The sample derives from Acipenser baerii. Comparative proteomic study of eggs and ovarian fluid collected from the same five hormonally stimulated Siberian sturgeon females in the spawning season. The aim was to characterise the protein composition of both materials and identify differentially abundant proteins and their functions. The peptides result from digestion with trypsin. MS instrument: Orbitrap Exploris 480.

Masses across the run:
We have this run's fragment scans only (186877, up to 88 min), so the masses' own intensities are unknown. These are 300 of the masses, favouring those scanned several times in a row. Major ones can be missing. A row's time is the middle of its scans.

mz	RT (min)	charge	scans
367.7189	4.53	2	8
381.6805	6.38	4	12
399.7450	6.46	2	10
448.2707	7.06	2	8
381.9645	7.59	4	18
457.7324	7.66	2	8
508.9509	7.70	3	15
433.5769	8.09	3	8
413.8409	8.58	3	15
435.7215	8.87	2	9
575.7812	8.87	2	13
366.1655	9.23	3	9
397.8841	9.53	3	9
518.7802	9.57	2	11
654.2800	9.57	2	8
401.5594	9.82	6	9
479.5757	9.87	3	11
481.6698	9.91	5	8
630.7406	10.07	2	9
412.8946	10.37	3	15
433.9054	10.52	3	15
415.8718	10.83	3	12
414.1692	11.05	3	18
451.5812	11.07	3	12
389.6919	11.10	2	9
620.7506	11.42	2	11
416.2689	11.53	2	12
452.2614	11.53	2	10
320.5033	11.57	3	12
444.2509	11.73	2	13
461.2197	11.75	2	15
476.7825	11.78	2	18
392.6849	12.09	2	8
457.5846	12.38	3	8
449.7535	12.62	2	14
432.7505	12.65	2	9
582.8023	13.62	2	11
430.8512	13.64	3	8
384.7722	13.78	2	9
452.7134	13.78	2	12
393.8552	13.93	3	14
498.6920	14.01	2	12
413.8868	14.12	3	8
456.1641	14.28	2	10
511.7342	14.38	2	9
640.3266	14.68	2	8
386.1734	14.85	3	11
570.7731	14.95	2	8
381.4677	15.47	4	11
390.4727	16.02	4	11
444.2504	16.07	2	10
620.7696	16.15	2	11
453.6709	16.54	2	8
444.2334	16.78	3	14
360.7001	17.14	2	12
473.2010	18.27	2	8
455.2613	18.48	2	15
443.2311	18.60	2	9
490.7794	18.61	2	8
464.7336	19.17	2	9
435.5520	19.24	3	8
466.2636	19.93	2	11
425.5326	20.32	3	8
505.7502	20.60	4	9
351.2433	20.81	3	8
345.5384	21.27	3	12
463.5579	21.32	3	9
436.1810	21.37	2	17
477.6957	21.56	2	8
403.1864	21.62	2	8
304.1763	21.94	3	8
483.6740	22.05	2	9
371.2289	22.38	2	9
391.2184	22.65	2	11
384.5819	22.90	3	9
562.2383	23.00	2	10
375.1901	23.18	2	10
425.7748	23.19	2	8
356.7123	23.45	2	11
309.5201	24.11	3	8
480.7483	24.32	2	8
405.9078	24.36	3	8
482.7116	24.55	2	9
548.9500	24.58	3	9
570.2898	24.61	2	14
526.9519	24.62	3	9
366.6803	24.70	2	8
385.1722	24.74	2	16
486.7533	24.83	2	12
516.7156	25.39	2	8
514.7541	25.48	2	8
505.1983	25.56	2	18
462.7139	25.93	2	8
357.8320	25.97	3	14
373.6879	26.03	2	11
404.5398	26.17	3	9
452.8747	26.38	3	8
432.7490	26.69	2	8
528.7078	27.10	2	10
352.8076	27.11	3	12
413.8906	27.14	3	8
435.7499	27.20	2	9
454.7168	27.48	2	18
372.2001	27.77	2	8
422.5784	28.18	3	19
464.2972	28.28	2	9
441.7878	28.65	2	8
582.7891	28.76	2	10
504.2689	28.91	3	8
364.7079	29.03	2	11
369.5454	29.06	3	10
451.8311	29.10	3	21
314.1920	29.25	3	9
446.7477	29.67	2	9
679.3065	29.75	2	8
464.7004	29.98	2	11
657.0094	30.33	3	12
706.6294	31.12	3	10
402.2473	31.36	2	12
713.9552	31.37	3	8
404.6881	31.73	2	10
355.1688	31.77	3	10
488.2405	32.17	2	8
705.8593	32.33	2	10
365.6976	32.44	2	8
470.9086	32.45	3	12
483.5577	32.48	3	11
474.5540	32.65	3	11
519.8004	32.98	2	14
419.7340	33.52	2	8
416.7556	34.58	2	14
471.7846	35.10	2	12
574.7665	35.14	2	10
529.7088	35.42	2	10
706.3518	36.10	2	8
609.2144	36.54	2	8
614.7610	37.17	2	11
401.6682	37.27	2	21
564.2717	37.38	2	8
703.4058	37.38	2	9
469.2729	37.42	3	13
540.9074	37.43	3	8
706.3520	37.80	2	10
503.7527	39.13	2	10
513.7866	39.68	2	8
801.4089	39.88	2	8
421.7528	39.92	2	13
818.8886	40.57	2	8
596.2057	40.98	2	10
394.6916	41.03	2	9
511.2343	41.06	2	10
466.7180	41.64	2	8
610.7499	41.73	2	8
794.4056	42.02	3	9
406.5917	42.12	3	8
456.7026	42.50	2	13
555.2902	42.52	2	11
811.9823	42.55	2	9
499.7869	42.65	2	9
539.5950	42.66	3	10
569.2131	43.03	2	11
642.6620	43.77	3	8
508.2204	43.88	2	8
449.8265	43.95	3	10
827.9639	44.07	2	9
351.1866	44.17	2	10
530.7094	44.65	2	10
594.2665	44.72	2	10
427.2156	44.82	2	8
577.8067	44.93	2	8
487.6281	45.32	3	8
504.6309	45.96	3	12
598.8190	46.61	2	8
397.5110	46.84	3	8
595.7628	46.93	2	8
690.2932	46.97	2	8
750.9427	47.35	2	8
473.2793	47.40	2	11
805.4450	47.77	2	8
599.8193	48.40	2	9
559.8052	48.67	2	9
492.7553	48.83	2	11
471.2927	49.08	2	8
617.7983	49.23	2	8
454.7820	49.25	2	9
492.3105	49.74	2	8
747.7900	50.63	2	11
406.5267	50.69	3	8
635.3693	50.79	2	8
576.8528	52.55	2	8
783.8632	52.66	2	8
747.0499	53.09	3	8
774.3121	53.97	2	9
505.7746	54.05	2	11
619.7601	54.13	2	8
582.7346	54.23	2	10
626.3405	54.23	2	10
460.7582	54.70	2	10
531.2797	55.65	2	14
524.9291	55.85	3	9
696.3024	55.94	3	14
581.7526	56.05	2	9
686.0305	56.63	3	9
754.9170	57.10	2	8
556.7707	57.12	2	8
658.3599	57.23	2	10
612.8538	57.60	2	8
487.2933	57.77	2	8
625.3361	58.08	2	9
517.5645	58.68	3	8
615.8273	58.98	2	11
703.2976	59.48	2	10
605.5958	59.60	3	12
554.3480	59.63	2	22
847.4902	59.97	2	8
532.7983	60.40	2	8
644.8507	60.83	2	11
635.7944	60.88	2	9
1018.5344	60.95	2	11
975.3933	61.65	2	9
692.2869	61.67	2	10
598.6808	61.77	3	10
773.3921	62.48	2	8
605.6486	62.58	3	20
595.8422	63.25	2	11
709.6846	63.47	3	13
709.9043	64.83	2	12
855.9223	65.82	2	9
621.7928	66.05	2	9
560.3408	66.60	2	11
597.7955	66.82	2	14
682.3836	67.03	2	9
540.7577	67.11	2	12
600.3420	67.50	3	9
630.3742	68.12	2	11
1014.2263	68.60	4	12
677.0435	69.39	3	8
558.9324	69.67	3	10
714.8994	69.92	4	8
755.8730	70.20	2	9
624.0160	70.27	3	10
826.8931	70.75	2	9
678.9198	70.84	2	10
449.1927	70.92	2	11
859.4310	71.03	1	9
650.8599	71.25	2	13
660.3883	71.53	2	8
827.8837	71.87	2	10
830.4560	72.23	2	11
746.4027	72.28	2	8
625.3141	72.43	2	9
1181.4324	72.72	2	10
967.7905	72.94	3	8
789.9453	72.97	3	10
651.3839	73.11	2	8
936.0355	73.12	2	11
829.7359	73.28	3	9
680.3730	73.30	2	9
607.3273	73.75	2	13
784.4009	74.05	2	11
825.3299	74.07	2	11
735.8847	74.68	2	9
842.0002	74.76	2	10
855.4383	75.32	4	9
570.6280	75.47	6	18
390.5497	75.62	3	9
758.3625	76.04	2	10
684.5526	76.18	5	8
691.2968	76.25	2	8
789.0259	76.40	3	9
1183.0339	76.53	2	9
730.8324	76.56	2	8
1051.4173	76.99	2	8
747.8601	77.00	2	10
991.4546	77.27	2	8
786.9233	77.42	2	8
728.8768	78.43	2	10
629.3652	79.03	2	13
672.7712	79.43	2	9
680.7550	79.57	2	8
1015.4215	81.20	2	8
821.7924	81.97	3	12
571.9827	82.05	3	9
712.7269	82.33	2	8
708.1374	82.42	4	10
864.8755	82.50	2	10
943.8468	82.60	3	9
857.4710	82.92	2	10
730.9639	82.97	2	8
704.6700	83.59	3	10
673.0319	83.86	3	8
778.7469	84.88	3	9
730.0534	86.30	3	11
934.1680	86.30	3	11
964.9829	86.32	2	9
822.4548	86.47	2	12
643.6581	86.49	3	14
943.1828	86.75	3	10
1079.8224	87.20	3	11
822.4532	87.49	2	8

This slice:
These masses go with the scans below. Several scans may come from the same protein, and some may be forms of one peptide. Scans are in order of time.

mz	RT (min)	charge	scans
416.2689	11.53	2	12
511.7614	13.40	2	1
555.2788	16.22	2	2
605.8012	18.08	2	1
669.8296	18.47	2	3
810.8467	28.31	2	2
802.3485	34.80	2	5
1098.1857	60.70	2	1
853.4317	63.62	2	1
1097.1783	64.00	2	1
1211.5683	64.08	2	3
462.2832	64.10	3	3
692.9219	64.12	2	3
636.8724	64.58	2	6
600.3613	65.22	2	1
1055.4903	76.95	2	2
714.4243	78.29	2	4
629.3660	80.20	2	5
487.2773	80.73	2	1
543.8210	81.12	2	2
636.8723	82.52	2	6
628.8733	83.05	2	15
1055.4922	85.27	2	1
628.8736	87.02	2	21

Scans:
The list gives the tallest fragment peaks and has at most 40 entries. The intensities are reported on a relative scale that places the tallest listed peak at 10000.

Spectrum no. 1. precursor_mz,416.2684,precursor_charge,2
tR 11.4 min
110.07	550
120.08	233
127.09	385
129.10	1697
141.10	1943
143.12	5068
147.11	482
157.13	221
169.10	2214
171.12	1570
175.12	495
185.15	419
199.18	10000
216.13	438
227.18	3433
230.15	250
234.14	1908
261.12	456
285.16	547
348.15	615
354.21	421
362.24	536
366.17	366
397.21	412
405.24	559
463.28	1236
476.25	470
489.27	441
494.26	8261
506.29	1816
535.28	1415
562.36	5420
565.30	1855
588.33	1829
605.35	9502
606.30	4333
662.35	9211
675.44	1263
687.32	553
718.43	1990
Peak annotations:
y(1)-H2O: 129.10
y(1): 147.11
a(2): 199.18
y(2)-H2O: 216.13
b(2): 227.18
y(2): 234.14
y(3): 405.24
y(4)-NH3: 489.27
y(4): 506.29
y(5)-NH3: 588.33
Suggested sequence: IIVTK[+43.0058]SK - fairly high, 90%

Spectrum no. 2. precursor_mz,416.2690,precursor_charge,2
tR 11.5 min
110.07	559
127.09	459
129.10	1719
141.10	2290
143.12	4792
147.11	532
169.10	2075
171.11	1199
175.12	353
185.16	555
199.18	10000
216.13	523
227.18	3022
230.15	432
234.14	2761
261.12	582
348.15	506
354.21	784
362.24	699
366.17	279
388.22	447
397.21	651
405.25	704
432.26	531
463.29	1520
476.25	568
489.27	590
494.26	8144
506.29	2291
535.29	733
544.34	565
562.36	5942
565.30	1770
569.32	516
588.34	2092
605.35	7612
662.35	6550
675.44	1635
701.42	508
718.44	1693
Same precursor as scan 1 and at about the same time. The peaks in common include scan 1's b(2), y(1), y(2), y(3) and y(4).
Peak annotations:
y(1)-H2O: 129.10
y(1): 147.11
a(2): 199.18
y(2)-H2O: 216.13
b(2): 227.18
y(2): 234.14
y(3)-NH3: 388.22
y(3): 405.25
y(4)-NH3: 489.27
y(4): 506.29
y(5)-NH3: 588.34
y(5): 605.35
y(6)-NH3: 701.42
y(6): 718.44
Suggested sequence: IIVTK[+43.0058]SK - fairly high, 90%

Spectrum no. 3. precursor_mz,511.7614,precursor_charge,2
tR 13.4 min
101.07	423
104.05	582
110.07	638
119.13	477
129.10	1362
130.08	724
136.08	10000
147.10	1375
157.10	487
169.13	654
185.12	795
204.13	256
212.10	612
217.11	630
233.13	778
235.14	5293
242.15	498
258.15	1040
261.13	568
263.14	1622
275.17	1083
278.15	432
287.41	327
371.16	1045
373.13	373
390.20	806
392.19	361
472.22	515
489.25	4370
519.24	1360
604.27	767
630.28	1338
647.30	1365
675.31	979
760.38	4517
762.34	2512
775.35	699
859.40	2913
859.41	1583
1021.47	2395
Peak annotations:
Imm-Q: 101.07
y(1)-H2O: 129.10
y(1)-NH3: 130.08
Imm-Y: 136.08
a(2): 235.14
internal-IQ: 242.15
y(2)-NH3: 258.15
b(2): 263.14
y(2): 275.17
internal-QED: 373.13
y(3): 390.20
y(4): 519.24
y(5)-NH3: 630.28
y(5): 647.30
y(6): 760.38
Suggested sequence: YVIQEDQK - high, 99%

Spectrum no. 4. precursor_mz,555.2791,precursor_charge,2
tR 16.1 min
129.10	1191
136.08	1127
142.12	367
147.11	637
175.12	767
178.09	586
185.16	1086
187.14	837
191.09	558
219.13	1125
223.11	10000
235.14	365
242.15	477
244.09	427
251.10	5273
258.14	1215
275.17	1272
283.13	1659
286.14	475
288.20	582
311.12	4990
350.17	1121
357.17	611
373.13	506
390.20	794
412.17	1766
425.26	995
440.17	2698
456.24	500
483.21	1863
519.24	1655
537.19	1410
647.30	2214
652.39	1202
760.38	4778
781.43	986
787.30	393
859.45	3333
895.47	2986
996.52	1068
Relative to scan 3, the neutral mass is about 87.04 Da heavier. Shared peaks include that scan's y(2), y(3), y(4), y(5) and y(6). Shifted by that mass: that scan's b(2) to 350.17 (b(3) here).
Peak annotations:
y(1)-H2O: 129.10
Imm-Y: 136.08
y(1): 147.11
a(2): 223.11
internal-IQ: 242.15
internal-DQ: 244.09
b(2): 251.10
y(2): 275.17
b(3): 350.17
internal-QED: 373.13
y(3): 390.20
y(4): 519.24
y(5): 647.30
y(6): 760.38
y(7): 859.45
Suggested sequence: SYVIQEDQK - high, 99%

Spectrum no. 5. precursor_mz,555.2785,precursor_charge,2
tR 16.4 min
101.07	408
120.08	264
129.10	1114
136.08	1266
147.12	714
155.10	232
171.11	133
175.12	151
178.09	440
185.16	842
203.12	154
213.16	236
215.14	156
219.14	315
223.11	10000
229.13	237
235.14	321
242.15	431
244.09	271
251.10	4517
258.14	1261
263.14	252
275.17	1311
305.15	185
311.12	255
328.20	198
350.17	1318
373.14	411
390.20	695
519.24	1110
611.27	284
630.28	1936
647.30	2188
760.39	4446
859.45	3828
Same precursor as scan 4 and at about the same time. Recurring here: that scan's b(2), b(3), y(2), y(3), y(4), y(5), y(6) and y(7).
Peak annotations:
Imm-Q: 101.07
y(1)-H2O: 129.10
Imm-Y: 136.08
internal-VI-CO: 185.16
internal-VI: 213.16
a(2): 223.11
internal-YV-CO: 235.14
internal-IQ: 242.15
internal-DQ: 244.09
b(2): 251.10
internal-YV: 263.14
y(2): 275.17
b(3): 350.17
internal-QED: 373.14
y(3): 390.20
y(4): 519.24
y(5)-NH3: 630.28
y(5): 647.30
y(6): 760.39
y(7): 859.45
Suggested sequence: SYVIQEDQK - high, 99%

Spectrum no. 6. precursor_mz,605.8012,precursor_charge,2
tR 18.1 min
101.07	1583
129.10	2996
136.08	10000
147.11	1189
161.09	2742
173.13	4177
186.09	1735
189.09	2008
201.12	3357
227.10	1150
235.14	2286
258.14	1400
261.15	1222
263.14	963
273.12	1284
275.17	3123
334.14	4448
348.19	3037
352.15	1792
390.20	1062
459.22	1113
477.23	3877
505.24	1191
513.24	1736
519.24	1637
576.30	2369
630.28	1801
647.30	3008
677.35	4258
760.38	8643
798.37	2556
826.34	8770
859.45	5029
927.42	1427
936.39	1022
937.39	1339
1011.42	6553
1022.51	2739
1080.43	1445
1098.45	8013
Compared with scan 4, the neutral mass is about 101.04 Da heavier. Shared peaks include that scan's y(1), y(2), y(4), y(5), y(6) and y(7). Moved by the same mass: that scan's b(2) to 352.15 (b(3) here).
Peak annotations:
Imm-Q: 101.07
Imm-Y: 136.08
y(1): 147.11
a(2): 161.09
b(2): 189.09
internal-YV-CO: 235.14
y(2)-NH3: 258.14
internal-YV: 263.14
y(2): 275.17
b(3)-H2O: 334.14
b(3): 352.15
y(4): 519.24
y(5)-NH3: 630.28
y(5): 647.30
y(6): 760.38
y(7): 859.45
y(8): 1022.51
Suggested sequence: TSYVIQEDQK - high, 99%

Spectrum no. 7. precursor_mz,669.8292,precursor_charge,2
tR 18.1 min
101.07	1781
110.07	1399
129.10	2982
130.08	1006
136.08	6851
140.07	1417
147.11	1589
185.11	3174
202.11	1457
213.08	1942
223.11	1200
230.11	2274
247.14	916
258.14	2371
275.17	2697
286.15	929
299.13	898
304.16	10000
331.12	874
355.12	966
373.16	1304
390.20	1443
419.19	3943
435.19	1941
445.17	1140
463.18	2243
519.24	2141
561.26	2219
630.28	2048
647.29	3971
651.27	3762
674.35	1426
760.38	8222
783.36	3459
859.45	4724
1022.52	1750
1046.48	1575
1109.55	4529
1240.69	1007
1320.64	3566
Compared with scan 6, the neutral mass is about 128.06 Da heavier. The peaks in common include that scan's y(1), y(2), y(4), y(5), y(6), y(7) and y(8).
Peak annotations:
a(1): 101.07
Imm-Y: 136.08
y(1): 147.11
b(2): 230.11
y(2): 275.17
b(3)-H2O: 299.13
y(3): 390.20
b(4)-NH3: 463.18
y(4): 519.24
b(5)-H2O: 561.26
y(5)-NH3: 630.28
y(5): 647.29
b(6)-H2O: 674.35
y(6): 760.38
y(7): 859.45
y(8): 1022.52
b(9)-H2O: 1046.48
y(9): 1109.55
Suggested sequence: QTSYVIQEDQK - high, 99%

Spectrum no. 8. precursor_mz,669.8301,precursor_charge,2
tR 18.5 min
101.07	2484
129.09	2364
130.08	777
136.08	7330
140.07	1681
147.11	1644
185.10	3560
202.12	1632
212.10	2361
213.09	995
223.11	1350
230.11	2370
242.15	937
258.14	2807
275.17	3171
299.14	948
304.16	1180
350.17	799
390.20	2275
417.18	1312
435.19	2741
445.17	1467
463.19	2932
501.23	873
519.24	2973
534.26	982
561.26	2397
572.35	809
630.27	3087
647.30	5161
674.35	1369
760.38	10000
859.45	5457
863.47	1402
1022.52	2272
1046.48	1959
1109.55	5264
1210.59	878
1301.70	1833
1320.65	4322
The same precursor as scan 7 and at about the same time. The peaks in common include that scan's y(2), y(3), y(4), y(5), y(6), y(7), y(8) and y(9).
Peak annotations:
a(1): 101.07
Imm-Y: 136.08
a(2): 202.12
b(2)-H2O: 212.10
b(2): 230.11
internal-IQ: 242.15
y(2): 275.17
b(3)-H2O: 299.14
internal-SYV: 350.17
y(3): 390.20
b(4)-NH3: 463.19
y(4)-H2O: 501.23
y(4): 519.24
b(5)-H2O: 561.26
y(5)-NH3: 630.27
y(5): 647.30
b(6)-H2O: 674.35
y(6): 760.38
y(7): 859.45
y(8): 1022.52
b(9)-H2O: 1046.48
y(9): 1109.55
y(10): 1210.59
Suggested sequence: QTSYVIQEDQK - high, 99%

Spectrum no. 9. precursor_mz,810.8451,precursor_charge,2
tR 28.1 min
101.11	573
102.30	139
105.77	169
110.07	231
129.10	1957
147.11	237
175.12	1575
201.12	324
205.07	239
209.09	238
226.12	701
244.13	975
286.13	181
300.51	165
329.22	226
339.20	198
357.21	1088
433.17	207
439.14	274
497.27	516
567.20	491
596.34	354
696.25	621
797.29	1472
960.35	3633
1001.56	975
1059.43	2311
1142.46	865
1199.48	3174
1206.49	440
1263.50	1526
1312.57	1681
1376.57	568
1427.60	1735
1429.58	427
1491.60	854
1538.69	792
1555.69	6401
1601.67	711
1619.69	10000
Peak annotations:
a(1): 101.11
y(1): 175.12
b(2)-H2O: 226.12
b(2): 244.13
a(3): 329.22
b(3)-H2O: 339.20
b(3): 357.21
y(3): 439.14
b(5)-CH4SO: 497.27
y(4): 567.20
b(6)-CH4SO: 596.34
y(5): 696.25
y(6): 797.29
y(7): 960.35
y(8): 1059.43
y(9)-CH4SO: 1142.46
y(10)-CH4SO: 1199.48
y(10): 1263.50
y(11)-CH4SO: 1312.57
y(11): 1376.57
y(12)-CH4SO: 1427.60
y(12): 1491.60
precursor: 1619.69
Suggested sequence: KDIGM[+15.9949]VYTEQC[+45.9877]DR as its M+1 isotope - high, 99%

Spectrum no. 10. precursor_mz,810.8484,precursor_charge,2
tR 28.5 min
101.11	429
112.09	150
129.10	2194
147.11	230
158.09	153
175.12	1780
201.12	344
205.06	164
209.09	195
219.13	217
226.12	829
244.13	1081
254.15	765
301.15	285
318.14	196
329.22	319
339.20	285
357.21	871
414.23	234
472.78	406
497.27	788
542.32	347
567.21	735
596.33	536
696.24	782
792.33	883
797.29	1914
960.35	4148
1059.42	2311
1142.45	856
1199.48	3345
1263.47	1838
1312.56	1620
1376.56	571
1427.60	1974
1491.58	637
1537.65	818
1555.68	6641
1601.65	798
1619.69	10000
Peak annotations:
a(1): 101.11
Imm-R-NH3: 112.09
y(1)-NH3: 158.09
y(1): 175.12
b(2)-H2O: 226.12
b(2): 244.13
a(3): 329.22
b(3)-H2O: 339.20
b(3): 357.21
b(4): 414.23
b(5)-CH4SO: 497.27
y(4): 567.21
y(5): 696.24
y(6): 797.29
y(7): 960.35
y(8): 1059.42
y(10)-CH4SO: 1199.48
y(10): 1263.47
b(11)-H2O: 1312.56
y(11): 1376.56
y(12): 1491.58
precursor: 1619.69
Suggested sequence: KDIGM[+15.9949]VYTEQC[+45.9877]DR as its M+1 isotope - high, 99%

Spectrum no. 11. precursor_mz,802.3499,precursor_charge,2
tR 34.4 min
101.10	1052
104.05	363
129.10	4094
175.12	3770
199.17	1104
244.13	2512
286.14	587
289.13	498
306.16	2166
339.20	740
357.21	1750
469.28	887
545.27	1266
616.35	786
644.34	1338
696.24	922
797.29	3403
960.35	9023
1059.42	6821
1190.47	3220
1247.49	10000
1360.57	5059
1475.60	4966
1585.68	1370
Peak annotations:
Imm-M: 104.05
y(1): 175.12
b(2): 244.13
internal-DIG: 286.14
b(3)-H2O: 339.20
b(3): 357.21
b(5): 545.27
a(6): 616.35
b(6): 644.34
y(5): 696.24
y(6): 797.29
y(7): 960.35
y(8): 1059.42
y(9): 1190.47
y(10): 1247.49
y(11): 1360.57
y(12): 1475.60
Suggested sequence: KDIGMVYTEQC[+45.9877]DR - high, 99%

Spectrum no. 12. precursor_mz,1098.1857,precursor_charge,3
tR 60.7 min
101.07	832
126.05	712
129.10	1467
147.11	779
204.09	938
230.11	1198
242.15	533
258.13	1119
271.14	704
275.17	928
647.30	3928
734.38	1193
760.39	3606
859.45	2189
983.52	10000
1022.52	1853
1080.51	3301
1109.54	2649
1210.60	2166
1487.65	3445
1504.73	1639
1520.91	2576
Peak annotations:
Imm-Q: 101.07
y(1)-H2O: 129.10
y(1): 147.11
internal-TQ: 230.11
internal-LQ: 242.15
y(2): 275.17
y(5): 647.30
b(6): 734.38
y(6): 760.39
y(7): 859.45
y(8): 1022.52
y(9): 1109.54
y(10): 1210.60
y(12): 1487.65
b(13): 1504.73
Suggested sequence: KTQNVYELQEDGVQGIC[+45.9877]QTSYVIQEDQK as its M+3 isotope - fairly high, 90%

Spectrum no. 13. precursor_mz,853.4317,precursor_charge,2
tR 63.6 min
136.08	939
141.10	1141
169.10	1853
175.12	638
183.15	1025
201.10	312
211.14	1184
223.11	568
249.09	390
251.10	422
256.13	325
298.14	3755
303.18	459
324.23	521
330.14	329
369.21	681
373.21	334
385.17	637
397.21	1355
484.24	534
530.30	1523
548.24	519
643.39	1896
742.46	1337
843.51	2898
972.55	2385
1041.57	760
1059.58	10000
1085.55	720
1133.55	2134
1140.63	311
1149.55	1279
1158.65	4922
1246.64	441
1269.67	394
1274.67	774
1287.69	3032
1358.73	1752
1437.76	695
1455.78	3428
Peak annotations:
Imm-Y: 136.08
internal-PA-CO: 141.10
internal-PA: 169.10
y(1): 175.12
a(2): 223.11
b(2): 251.10
internal-SPA: 256.13
internal-PAE: 298.14
y(2): 303.18
b(3)-H2O: 330.14
internal-SPAE: 385.17
internal-PAEV: 397.21
internal-PAEVS: 484.24
y(4): 530.30
b(5): 548.24
y(5): 643.39
y(6): 742.46
y(7): 843.51
y(8): 972.55
y(9)-H2O: 1041.57
y(9): 1059.58
y(10)-H2O: 1140.63
y(10): 1158.65
y(11)-H2O: 1269.67
y(11): 1287.69
y(12): 1358.73
y(13)-H2O: 1437.76
y(13): 1455.78
Suggested sequence: YSPAEVSETVINIQR - fairly high, 90%

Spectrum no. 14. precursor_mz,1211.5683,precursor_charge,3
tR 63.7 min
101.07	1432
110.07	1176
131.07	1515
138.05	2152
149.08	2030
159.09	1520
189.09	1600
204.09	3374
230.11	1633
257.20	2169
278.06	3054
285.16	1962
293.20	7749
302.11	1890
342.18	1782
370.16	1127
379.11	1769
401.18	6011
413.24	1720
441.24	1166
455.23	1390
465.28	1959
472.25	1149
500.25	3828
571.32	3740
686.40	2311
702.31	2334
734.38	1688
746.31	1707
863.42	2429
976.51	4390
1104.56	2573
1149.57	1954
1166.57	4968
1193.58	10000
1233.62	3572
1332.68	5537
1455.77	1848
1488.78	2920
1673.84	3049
Peak annotations:
Imm-Q: 101.07
b(4)-NH3: 455.23
b(4): 472.25
b(5): 571.32
b(6): 734.38
b(7): 863.42
b(8): 976.51
b(9): 1104.56
b(10): 1233.62
Suggested sequence: KTQNVYELQEDGVQGIC[+45.9877]QTSYVIQEDQKAN[+0.9840]R as its M+1 isotope - very low, 15%; else KTQNVYELQEDGVQGIC[+45.9877]QTSYVIQ[+0.9840]EDQKANR as its M+1 isotope - very low, 10%; else KTQNVYELQEDGVQ[+0.9840]GIC[+45.9877]QTSYVIQEDQKANR as its M+1 isotope - very low, 10%; else KTQNVYELQEDGVQGIC[+45.9877]QTSYVIQEDQ[+0.9840]KANR as its M+1 isotope - very low, 10%; else something unlisted - low, 55%

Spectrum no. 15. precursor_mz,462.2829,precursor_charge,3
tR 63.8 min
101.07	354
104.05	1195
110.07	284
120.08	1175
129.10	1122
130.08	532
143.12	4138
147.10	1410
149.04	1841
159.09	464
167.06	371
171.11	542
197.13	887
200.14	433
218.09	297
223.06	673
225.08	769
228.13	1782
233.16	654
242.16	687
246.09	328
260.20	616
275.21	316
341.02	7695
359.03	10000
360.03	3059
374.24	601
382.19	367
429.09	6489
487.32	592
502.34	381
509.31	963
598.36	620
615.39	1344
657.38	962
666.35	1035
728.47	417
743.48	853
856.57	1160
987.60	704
Peak annotations:
Imm-Q: 101.07
Imm-M: 104.05
y(1)-H2O: 129.10
a(2): 143.12
b(2): 171.11
y(2): 275.21
y(4): 502.34
y(6): 743.48
y(7): 856.57
y(8): 987.60
Suggested sequence: GILNMLQINIKK - high, 99%

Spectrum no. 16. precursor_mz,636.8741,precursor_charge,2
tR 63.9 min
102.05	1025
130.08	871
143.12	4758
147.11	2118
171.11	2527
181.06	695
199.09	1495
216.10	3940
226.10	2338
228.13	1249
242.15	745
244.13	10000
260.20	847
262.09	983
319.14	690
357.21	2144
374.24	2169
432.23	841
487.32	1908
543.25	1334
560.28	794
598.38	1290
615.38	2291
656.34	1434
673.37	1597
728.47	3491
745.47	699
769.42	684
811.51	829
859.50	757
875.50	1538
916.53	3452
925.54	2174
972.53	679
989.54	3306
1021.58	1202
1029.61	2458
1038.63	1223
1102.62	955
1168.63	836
Peak annotations:
a(2): 143.12
y(1): 147.11
y(2): 260.20
y(3): 374.24
y(4): 487.32
y(5): 615.38
y(6): 728.47
y(7): 875.50
y(8)-CH4SO: 925.54
y(8): 989.54
y(9)-CH4SO: 1038.63
y(9): 1102.62
Suggested sequence: GILNM[+15.9949]LQINIK - fairly high, 90%

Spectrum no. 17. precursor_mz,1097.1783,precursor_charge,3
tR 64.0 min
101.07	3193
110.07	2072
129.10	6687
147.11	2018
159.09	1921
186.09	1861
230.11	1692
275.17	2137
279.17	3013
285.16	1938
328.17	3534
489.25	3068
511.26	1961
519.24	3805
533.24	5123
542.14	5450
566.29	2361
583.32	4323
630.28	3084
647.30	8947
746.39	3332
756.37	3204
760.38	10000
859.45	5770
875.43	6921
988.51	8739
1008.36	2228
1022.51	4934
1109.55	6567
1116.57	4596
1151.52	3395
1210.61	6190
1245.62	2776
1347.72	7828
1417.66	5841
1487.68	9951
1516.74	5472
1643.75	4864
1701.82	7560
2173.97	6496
Relative to scan 8, the neutral mass is about 1950.87 Da heavier. The peaks in common include that scan's y(2), y(4), y(5), y(6), y(7), y(8), y(9) and y(10).
Peak annotations:
Imm-Q: 101.07
y(1)-H2O: 129.10
y(1): 147.11
y(2): 275.17
internal-GVQ: 285.16
y(4): 519.24
y(5)-NH3: 630.28
y(5): 647.30
y(6): 760.38
y(7): 859.45
y(8): 1022.51
y(9): 1109.55
y(10): 1210.61
y(12): 1487.68
Suggested sequence: KTQNVYELQEDGVQGIC[+45.9877]QTSYVIQEDQK - fairly high, 90%

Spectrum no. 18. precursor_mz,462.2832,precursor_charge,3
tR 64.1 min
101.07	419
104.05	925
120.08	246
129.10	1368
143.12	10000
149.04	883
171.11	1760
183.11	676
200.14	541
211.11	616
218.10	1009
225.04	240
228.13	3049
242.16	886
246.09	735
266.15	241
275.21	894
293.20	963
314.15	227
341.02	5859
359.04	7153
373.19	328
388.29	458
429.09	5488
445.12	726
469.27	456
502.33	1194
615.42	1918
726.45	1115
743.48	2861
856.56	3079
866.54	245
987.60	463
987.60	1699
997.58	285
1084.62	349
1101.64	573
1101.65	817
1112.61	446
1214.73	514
The same precursor as scan 15 and at about the same time. Recurring here: scan 15's b(2), y(2), y(4), y(6), y(7) and y(8).
Peak annotations:
Imm-Q: 101.07
Imm-M: 104.05
a(2): 143.12
b(2): 171.11
internal-LN-CO: 200.14
internal-NM-CO: 218.10
internal-LN: 228.13
internal-NM: 246.09
y(2): 275.21
y(3): 388.29
y(4): 502.33
y(5): 615.42
y(6)-NH3: 726.45
y(6): 743.48
y(7): 856.56
y(8): 987.60
y(9)-NH3: 1084.62
y(9): 1101.64
y(10): 1214.73
Suggested sequence: GILNMLQINIKK - high, 99%

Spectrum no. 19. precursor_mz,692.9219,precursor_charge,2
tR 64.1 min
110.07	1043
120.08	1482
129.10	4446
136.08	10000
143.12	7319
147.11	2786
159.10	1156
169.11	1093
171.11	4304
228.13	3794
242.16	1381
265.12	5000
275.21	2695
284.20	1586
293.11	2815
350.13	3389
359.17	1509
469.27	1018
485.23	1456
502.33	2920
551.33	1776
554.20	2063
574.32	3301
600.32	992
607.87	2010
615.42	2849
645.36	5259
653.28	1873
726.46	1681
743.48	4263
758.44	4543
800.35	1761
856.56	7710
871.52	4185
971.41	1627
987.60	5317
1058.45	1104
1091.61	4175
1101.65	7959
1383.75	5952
The same neutral mass as scan 18, at another charge and at about the same time. Recurring here: scan 18's b(2), y(2), y(4), y(5), y(6), y(7), y(8) and y(9).
Peak annotations:
y(1)-H2O: 129.10
a(2): 143.12
y(1): 147.11
b(2): 171.11
internal-LN: 228.13
y(2): 275.21
b(3): 284.20
internal-LNM: 359.17
internal-LQIN: 469.27
y(4): 502.33
y(9)++: 551.33
y(10)++: 607.87
y(5): 615.42
y(6)-NH3: 726.46
y(6): 743.48
y(7): 856.56
y(8): 987.60
y(9): 1101.65
Suggested sequence: GILNMLQINIKK - high, 99%
Further peaks fit a co-eluting peptide: YEGYLLAGLQEK/2 at m/z 692.36, with b(2) 293.11, b(3) 350.13, y(5) 574.32, y(6) 645.36, y(7) 758.44, y(8) 871.52, y(10) 1091.61

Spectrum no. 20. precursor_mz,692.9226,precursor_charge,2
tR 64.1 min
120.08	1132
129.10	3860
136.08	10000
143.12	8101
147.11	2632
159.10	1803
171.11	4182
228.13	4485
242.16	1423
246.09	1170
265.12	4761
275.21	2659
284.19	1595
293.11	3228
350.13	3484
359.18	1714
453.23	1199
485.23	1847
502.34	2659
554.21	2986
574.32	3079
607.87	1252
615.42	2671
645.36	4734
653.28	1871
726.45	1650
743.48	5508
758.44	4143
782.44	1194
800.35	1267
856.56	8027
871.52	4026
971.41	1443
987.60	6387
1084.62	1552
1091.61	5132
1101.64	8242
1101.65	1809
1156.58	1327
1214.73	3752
The same precursor as scan 19 and at about the same time. Recurring here: scan 19's y(2), y(4), y(5), y(6), y(7), y(8), y(9) and y(10)++.
Peak annotations:
y(1)-H2O: 129.10
a(2): 143.12
b(2): 171.11
internal-LN: 228.13
internal-NM: 246.09
y(2): 275.21
b(3): 284.19
internal-LNM: 359.18
y(4): 502.34
y(10)++: 607.87
y(5): 615.42
y(6)-NH3: 726.45
y(6): 743.48
y(7): 856.56
y(8): 987.60
y(9)-NH3: 1084.62
y(9): 1101.64
y(10): 1214.73
Suggested sequence: GILNMLQINIKK - high, 99%
Further peaks fit a co-eluting peptide: YEGYLLAGLQEK/2 at m/z 692.36, with b(2) 293.11, b(3) 350.13, y(5) 574.32, y(6) 645.36, y(7) 758.44, y(8) 871.52, y(10) 1091.61

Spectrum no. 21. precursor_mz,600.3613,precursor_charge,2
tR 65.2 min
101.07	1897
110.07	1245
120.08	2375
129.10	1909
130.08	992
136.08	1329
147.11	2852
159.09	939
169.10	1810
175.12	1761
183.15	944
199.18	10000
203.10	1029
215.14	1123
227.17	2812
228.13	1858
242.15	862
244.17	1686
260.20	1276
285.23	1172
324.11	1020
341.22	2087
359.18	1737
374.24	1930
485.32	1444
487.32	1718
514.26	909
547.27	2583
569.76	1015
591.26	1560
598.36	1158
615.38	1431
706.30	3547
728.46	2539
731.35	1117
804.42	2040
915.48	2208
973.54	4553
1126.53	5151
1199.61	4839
Compared with scan 16, the neutral mass is about 73.03 Da lighter. The peaks in common include that scan's y(2), y(3), y(4), y(5) and y(6).
Peak annotations:
Imm-Q: 101.07
y(1)-H2O: 129.10
a(2): 199.18
b(2): 227.17
y(2): 260.20
b(3): 341.22
internal-LNM: 359.18
y(3): 374.24
y(4): 487.32
y(5)-NH3: 598.36
y(5): 615.38
y(6): 728.46
y(8): 973.54
Suggested sequence: ILNMLQINIK - high, 99%

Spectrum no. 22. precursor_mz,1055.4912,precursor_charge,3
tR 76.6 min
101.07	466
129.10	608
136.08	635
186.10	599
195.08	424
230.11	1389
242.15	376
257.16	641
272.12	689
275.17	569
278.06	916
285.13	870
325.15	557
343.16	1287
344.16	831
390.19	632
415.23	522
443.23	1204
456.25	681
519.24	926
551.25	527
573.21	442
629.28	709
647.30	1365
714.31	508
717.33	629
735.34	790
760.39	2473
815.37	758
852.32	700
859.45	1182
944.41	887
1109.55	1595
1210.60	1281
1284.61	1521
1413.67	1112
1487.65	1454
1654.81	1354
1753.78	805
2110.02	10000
Peak annotations:
Imm-Q: 101.07
y(1)-H2O: 129.10
Imm-Y: 136.08
b(2): 230.11
internal-DGV: 272.12
y(2): 275.17
b(3): 344.16
a(4): 415.23
b(4): 443.23
y(4): 519.24
y(5): 647.30
b(6)-H2O: 717.33
b(6): 735.34
y(6): 760.39
y(7): 859.45
y(9): 1109.55
y(10): 1210.60
y(12): 1487.65
Suggested sequence: TQNVYELQEDGVQGIC[+45.9877]QTSYVIQEDQK as its M+3 isotope - fairly high, 90%

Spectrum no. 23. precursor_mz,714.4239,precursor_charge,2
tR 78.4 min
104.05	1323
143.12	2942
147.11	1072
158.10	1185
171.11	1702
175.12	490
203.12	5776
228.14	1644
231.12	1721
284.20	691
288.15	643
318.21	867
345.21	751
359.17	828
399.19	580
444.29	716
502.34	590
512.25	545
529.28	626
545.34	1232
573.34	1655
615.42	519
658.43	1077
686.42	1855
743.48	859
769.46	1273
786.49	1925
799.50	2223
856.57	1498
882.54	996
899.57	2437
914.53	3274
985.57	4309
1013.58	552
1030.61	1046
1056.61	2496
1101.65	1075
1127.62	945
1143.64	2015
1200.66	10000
Compared with scan 20, the neutral mass is about 43.00 Da heavier. Shared peaks include that scan's b(2) and b(3). Shifted by that mass: that scan's y(2) to 318.21, y(4) to 545.34, y(5) to 658.43, y(6) to 786.49, y(7) to 899.57.
Peak annotations:
Imm-M: 104.05
a(2): 143.12
y(1): 147.11
b(2): 171.11
b(3): 284.20
y(2): 318.21
internal-LNM: 359.17
b(5)-NH3: 512.25
b(5): 529.28
y(4): 545.34
y(5): 658.43
y(6)-NH3: 769.46
y(6): 786.49
y(7)-NH3: 882.54
y(7): 899.57
y(8)-NH3: 1013.58
y(8): 1030.61
y(9)-NH3: 1127.62
Suggested sequence: GILNMLQINIK[+43.0058]K - fairly high, 90%

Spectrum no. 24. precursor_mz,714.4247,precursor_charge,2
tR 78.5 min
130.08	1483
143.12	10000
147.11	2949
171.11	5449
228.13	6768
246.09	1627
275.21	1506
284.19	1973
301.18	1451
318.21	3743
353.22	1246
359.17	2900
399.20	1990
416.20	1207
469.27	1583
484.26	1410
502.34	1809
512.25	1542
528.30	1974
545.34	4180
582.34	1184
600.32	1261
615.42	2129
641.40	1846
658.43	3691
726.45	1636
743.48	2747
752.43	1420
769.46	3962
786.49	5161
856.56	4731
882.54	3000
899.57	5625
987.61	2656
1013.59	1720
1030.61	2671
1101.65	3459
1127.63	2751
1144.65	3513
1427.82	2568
Same precursor as scan 23 and at about the same time. Recurring here: that scan's b(3), y(1), y(2), y(4), y(5), y(6), y(7) and y(8).
Peak annotations:
y(1)-NH3: 130.08
a(2): 143.12
y(1): 147.11
b(2): 171.11
internal-LN: 228.13
internal-NM: 246.09
b(3): 284.19
y(2)-NH3: 301.18
y(2): 318.21
internal-LNM: 359.17
b(5)-NH3: 512.25
y(4): 545.34
y(5)-NH3: 641.40
y(5): 658.43
y(6)-NH3: 769.46
y(6): 786.49
y(7)-NH3: 882.54
y(7): 899.57
y(8)-NH3: 1013.59
y(8): 1030.61
y(9)-NH3: 1127.63
y(9): 1144.65
Suggested sequence: GILNMLQINIK[+43.0058]K - fairly high, 85%; else something unlisted - very low, 15%

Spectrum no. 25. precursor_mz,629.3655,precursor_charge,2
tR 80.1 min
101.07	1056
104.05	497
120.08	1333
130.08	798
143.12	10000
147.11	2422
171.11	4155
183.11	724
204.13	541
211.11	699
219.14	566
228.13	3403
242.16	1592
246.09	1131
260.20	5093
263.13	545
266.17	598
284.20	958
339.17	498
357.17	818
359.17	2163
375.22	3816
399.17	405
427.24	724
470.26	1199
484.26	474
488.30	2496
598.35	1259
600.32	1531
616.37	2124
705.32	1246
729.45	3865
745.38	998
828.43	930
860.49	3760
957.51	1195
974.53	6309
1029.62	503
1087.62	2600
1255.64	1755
Relative to scan 16, the neutral mass is about 15.02 Da lighter. The peaks in common include scan 16's y(1) and y(2). Shifted by that mass: that scan's y(7) to 860.49, y(8) to 974.53, y(9) to 1087.62.
Peak annotations:
Imm-Q: 101.07
Imm-M: 104.05
y(1)-NH3: 130.08
a(2): 143.12
y(1): 147.11
b(2): 171.11
internal-LN: 228.13
internal-NM: 246.09
y(2): 260.20
b(3): 284.20
internal-QIN[+0.9840]: 357.17
internal-LNM: 359.17
y(3): 375.22
internal-LQIN[+0.9840]: 470.26
y(5): 616.37
y(6): 729.45
y(7): 860.49
y(8)-NH3: 957.51
y(8): 974.53
y(9): 1087.62
Suggested sequence: GILNMLQIN[+0.9840]IK - high, 99%

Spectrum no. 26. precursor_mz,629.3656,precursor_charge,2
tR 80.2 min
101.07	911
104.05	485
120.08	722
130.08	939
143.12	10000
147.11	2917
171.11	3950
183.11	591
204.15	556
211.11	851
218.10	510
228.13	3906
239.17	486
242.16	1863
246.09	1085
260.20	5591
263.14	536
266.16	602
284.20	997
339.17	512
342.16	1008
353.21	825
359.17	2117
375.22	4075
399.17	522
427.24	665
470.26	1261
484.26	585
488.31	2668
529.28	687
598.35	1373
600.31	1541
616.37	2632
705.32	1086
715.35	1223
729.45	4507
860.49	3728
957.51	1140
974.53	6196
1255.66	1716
Same precursor as scan 25 and at about the same time. Shared peaks include scan 25's b(3), y(1), y(2), y(3), y(5), y(6), y(7) and y(8).
Peak annotations:
Imm-Q: 101.07
Imm-M: 104.05
y(1)-NH3: 130.08
a(2): 143.12
y(1): 147.11
b(2): 171.11
internal-NM-CO: 218.10
internal-LN: 228.13
internal-NM: 246.09
y(2): 260.20
b(3): 284.20
internal-LNM: 359.17
y(3): 375.22
internal-LQIN[+0.9840]: 470.26
y(4): 488.31
b(5): 529.28
y(5): 616.37
y(6): 729.45
y(7): 860.49
y(8)-NH3: 957.51
y(8): 974.53
Suggested sequence: GILNMLQIN[+0.9840]IK - high, 99%

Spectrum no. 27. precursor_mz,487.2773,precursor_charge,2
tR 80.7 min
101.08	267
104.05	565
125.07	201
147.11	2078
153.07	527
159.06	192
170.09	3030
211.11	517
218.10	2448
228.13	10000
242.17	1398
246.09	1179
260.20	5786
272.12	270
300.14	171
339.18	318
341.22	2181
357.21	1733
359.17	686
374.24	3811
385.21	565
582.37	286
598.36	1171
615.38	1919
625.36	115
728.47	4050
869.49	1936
Relative to scan 21, this peptide measures about 226.17 Da lighter. The peaks in common include that scan's y(2), y(3), y(5) and y(6).
Peak annotations:
Imm-M: 104.05
y(1): 147.11
a(2): 218.10
internal-IN: 228.13
b(2): 246.09
y(2): 260.20
internal-INI: 341.22
y(3)-NH3: 357.21
b(3): 359.17
y(3): 374.24
y(5)-NH3: 598.36
y(5): 615.38
y(6): 728.47
Suggested sequence: NMLQINIK - high, 99%

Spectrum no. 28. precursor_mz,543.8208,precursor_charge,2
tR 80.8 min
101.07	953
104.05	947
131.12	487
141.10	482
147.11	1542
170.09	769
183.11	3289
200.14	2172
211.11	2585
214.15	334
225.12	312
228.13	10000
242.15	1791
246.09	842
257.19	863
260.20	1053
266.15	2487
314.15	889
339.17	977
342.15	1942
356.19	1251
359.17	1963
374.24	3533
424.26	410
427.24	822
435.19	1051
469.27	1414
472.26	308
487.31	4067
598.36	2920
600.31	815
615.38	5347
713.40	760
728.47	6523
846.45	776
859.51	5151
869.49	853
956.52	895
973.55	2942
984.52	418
Relative to scan 21, the neutral mass is about 113.08 Da lighter. The peaks in common include that scan's y(2), y(3), y(5), y(6) and y(8). Moved by the same mass: that scan's b(3) to 228.13 (b(2) here).
Peak annotations:
Imm-Q: 101.07
Imm-M: 104.05
y(1): 147.11
a(2): 200.14
b(2)-NH3: 211.11
b(2): 228.13
internal-NM: 246.09
y(2): 260.20
b(3)-NH3: 342.15
internal-QIN: 356.19
b(3): 359.17
y(3): 374.24
b(4): 472.26
y(5)-NH3: 598.36
y(5): 615.38
b(6): 713.40
y(6): 728.47
y(7): 859.51
y(8)-NH3: 956.52
y(8): 973.55
Suggested sequence: LNMLQINIK - high, 99%

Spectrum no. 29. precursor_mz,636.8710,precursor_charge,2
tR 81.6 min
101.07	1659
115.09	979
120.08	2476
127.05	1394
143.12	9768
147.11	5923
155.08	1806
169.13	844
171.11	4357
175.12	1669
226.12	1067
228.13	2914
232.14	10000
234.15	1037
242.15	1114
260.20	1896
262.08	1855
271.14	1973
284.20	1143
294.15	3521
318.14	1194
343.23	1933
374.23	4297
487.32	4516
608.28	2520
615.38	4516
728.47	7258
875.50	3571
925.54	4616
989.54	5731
The same precursor as scan 16, but 18 min later. The peaks in common include scan 16's y(1), y(2), y(3), y(4), y(5), y(6), y(7) and y(8).
Peak annotations:
Imm-Q: 101.07
a(2): 143.12
y(1): 147.11
b(2): 171.11
internal-LN: 228.13
internal-LQ: 242.15
y(2): 260.20
internal-NM[+15.9949]: 262.08
b(3): 284.20
y(3): 374.23
y(4): 487.32
y(5): 615.38
y(6): 728.47
y(7): 875.50
y(8)-CH4SO: 925.54
y(8): 989.54
Suggested sequence: GILNM[+15.9949]LQINIK - high, 99%

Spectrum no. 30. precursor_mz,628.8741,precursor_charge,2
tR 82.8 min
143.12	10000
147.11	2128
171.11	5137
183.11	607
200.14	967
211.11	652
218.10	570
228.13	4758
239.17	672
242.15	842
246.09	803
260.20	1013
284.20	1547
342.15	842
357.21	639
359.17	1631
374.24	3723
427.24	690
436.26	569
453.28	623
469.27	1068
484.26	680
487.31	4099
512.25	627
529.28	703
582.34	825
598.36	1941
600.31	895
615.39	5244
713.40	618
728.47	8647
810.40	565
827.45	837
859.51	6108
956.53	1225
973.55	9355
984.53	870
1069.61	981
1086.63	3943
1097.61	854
Against scan 25, the neutral mass is about 0.98 Da lighter. Shared peaks include scan 25's b(2), b(3), y(1) and y(2). Shifted by that mass: scan 25's y(3) to 374.24, y(5) to 615.39, y(6) to 728.47, y(7) to 859.51, y(8) to 973.55.
Peak annotations:
a(2): 143.12
y(1): 147.11
b(2): 171.11
internal-LN-CO: 200.14
internal-NM-CO: 218.10
internal-LN: 228.13
internal-LQ: 242.15
internal-NM: 246.09
y(2): 260.20
b(3): 284.20
y(3)-NH3: 357.21
internal-LNM: 359.17
y(3): 374.24
b(5)-NH3: 512.25
b(5): 529.28
y(5)-NH3: 598.36
y(5): 615.39
y(6): 728.47
y(7): 859.51
y(8)-NH3: 956.53
y(8): 973.55
y(9)-NH3: 1069.61
y(9): 1086.63
Suggested sequence: GILNMLQINIK - high, 99%

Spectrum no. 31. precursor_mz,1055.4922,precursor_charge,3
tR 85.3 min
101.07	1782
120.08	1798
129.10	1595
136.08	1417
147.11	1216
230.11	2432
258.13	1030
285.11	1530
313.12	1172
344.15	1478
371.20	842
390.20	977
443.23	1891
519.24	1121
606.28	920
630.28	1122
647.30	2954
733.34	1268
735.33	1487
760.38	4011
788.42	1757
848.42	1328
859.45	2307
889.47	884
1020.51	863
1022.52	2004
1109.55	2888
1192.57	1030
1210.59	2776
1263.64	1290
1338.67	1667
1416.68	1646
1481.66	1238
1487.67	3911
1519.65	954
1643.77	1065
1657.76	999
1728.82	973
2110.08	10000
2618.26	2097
Peak annotations:
Imm-Q: 101.07
y(1)-H2O: 129.10
Imm-Y: 136.08
b(2): 230.11
b(3): 344.15
y(3): 390.20
b(4): 443.23
y(4): 519.24
b(5): 606.28
y(5)-NH3: 630.28
y(5): 647.30
b(6): 735.33
y(6): 760.38
b(7): 848.42
y(7): 859.45
y(8): 1022.52
y(9): 1109.55
y(10): 1210.59
y(11): 1338.67
y(12): 1487.67
y(14): 1657.76
Suggested sequence: TQNVYELQEDGVQGIC[+45.9877]QTSYVIQEDQK as its M+3 isotope - high, 98%

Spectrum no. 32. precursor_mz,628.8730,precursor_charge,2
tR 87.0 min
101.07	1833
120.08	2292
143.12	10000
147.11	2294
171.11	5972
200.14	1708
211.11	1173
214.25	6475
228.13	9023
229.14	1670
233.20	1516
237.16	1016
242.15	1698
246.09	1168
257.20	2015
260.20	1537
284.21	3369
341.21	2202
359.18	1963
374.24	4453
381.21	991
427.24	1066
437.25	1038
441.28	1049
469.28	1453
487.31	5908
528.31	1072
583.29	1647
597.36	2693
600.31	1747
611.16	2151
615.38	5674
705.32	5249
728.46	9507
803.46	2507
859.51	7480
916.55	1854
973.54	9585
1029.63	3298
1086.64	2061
The same precursor as scan 30, but 4 min later. Shared peaks include that scan's y(1), y(2), y(3), y(5), y(6), y(7), y(8) and y(9).
Peak annotations:
Imm-Q: 101.07
a(2): 143.12
y(1): 147.11
b(2): 171.11
internal-LN-CO: 200.14
internal-LN: 228.13
internal-LQ: 242.15
internal-NM: 246.09
y(2): 260.20
internal-LNM: 359.18
y(3): 374.24
b(4)-NH3: 381.21
internal-LQIN: 469.28
y(5): 615.38
y(6): 728.46
y(7): 859.51
y(8): 973.54
y(9): 1086.64
Suggested sequence: GILNMLQINIK - high, 99%

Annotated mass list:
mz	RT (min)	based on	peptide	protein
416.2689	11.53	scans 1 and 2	IIVTK[+43.0058]SK	Vitellogenin-like (A0AAD8G1Q3)
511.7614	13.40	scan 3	YVIQEDQK	Vitellogenin-like (A0AAD8G1Q3)
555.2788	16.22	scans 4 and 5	SYVIQEDQK	Vitellogenin-like (A0AAD8G1Q3)
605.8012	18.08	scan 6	TSYVIQEDQK	Vitellogenin-like (A0AAD8G1Q3)
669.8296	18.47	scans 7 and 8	QTSYVIQEDQK	Vitellogenin-like (A0AAD8G1Q3)
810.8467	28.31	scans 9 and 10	KDIGM[+15.9949]VYTEQC[+45.9877]DR as its M+1 isotope	Vitellogenin-like (A0AAD8G1Q3)
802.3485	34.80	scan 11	KDIGMVYTEQC[+45.9877]DR	Vitellogenin-like (A0AAD8G1Q3)
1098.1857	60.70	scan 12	KTQNVYELQEDGVQGIC[+45.9877]QTSYVIQEDQK as its M+3 isotope	Vitellogenin-like (A0AAD8G1Q3)
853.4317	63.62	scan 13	YSPAEVSETVINIQR	Vitellogenin-like (A0AAD8G1Q3)
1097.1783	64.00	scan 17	KTQNVYELQEDGVQGIC[+45.9877]QTSYVIQEDQK	Vitellogenin-like (A0AAD8G1Q3)
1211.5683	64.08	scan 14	KTQNVYELQEDGVQGIC[+45.9877]QTSYVIQEDQKAN[+0.9840]R as its M+1 isotope (only a guess)	Vitellogenin-like (A0AAD8G1Q3), if the peptide is right
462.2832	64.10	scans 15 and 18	GILNMLQINIKK	Vitellogenin-like (A0AAD8G1Q3)
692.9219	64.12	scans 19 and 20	GILNMLQINIKK	Vitellogenin-like (A0AAD8G1Q3)
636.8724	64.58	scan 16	GILNM[+15.9949]LQINIK	Vitellogenin-like (A0AAD8G1Q3)
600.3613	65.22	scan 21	ILNMLQINIK	Vitellogenin-like (A0AAD8G1Q3)
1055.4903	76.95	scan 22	TQNVYELQEDGVQGIC[+45.9877]QTSYVIQEDQK as its M+3 isotope	Vitellogenin-like (A0AAD8G1Q3)
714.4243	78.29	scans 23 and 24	GILNMLQINIK[+43.0058]K	Vitellogenin-like (A0AAD8G1Q3)
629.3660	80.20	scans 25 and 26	GILNMLQIN[+0.9840]IK	Vitellogenin-like (A0AAD8G1Q3)
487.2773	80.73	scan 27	NMLQINIK	Vitellogenin-like (A0AAD8G1Q3)
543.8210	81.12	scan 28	LNMLQINIK	Vitellogenin-like (A0AAD8G1Q3)
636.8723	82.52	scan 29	GILNM[+15.9949]LQINIK	Vitellogenin-like (A0AAD8G1Q3)
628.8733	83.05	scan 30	GILNMLQINIK	Vitellogenin-like (A0AAD8G1Q3)
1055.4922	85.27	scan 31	TQNVYELQEDGVQGIC[+45.9877]QTSYVIQEDQK as its M+3 isotope	Vitellogenin-like (A0AAD8G1Q3)
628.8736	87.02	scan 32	GILNMLQINIK	Vitellogenin-like (A0AAD8G1Q3)

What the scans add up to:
- Scans 1, 2, 3, 4, 5, 6, 7, 8, 9, 10, 11, 12, 13, 15, 16, 17, 18, 19, 20, 21, 22, 23, 24, 25, 26, 27, 28, 29, 30, 31 and 32: 14 peptides of Vitellogenin-like (AOXY_G13922, A0AAD8G1Q3, Acipenser oxyrinchus). These scans cover residues 120-173, 177-183 and 194-206 of its 1749 residues. Scan 14 may belong here too.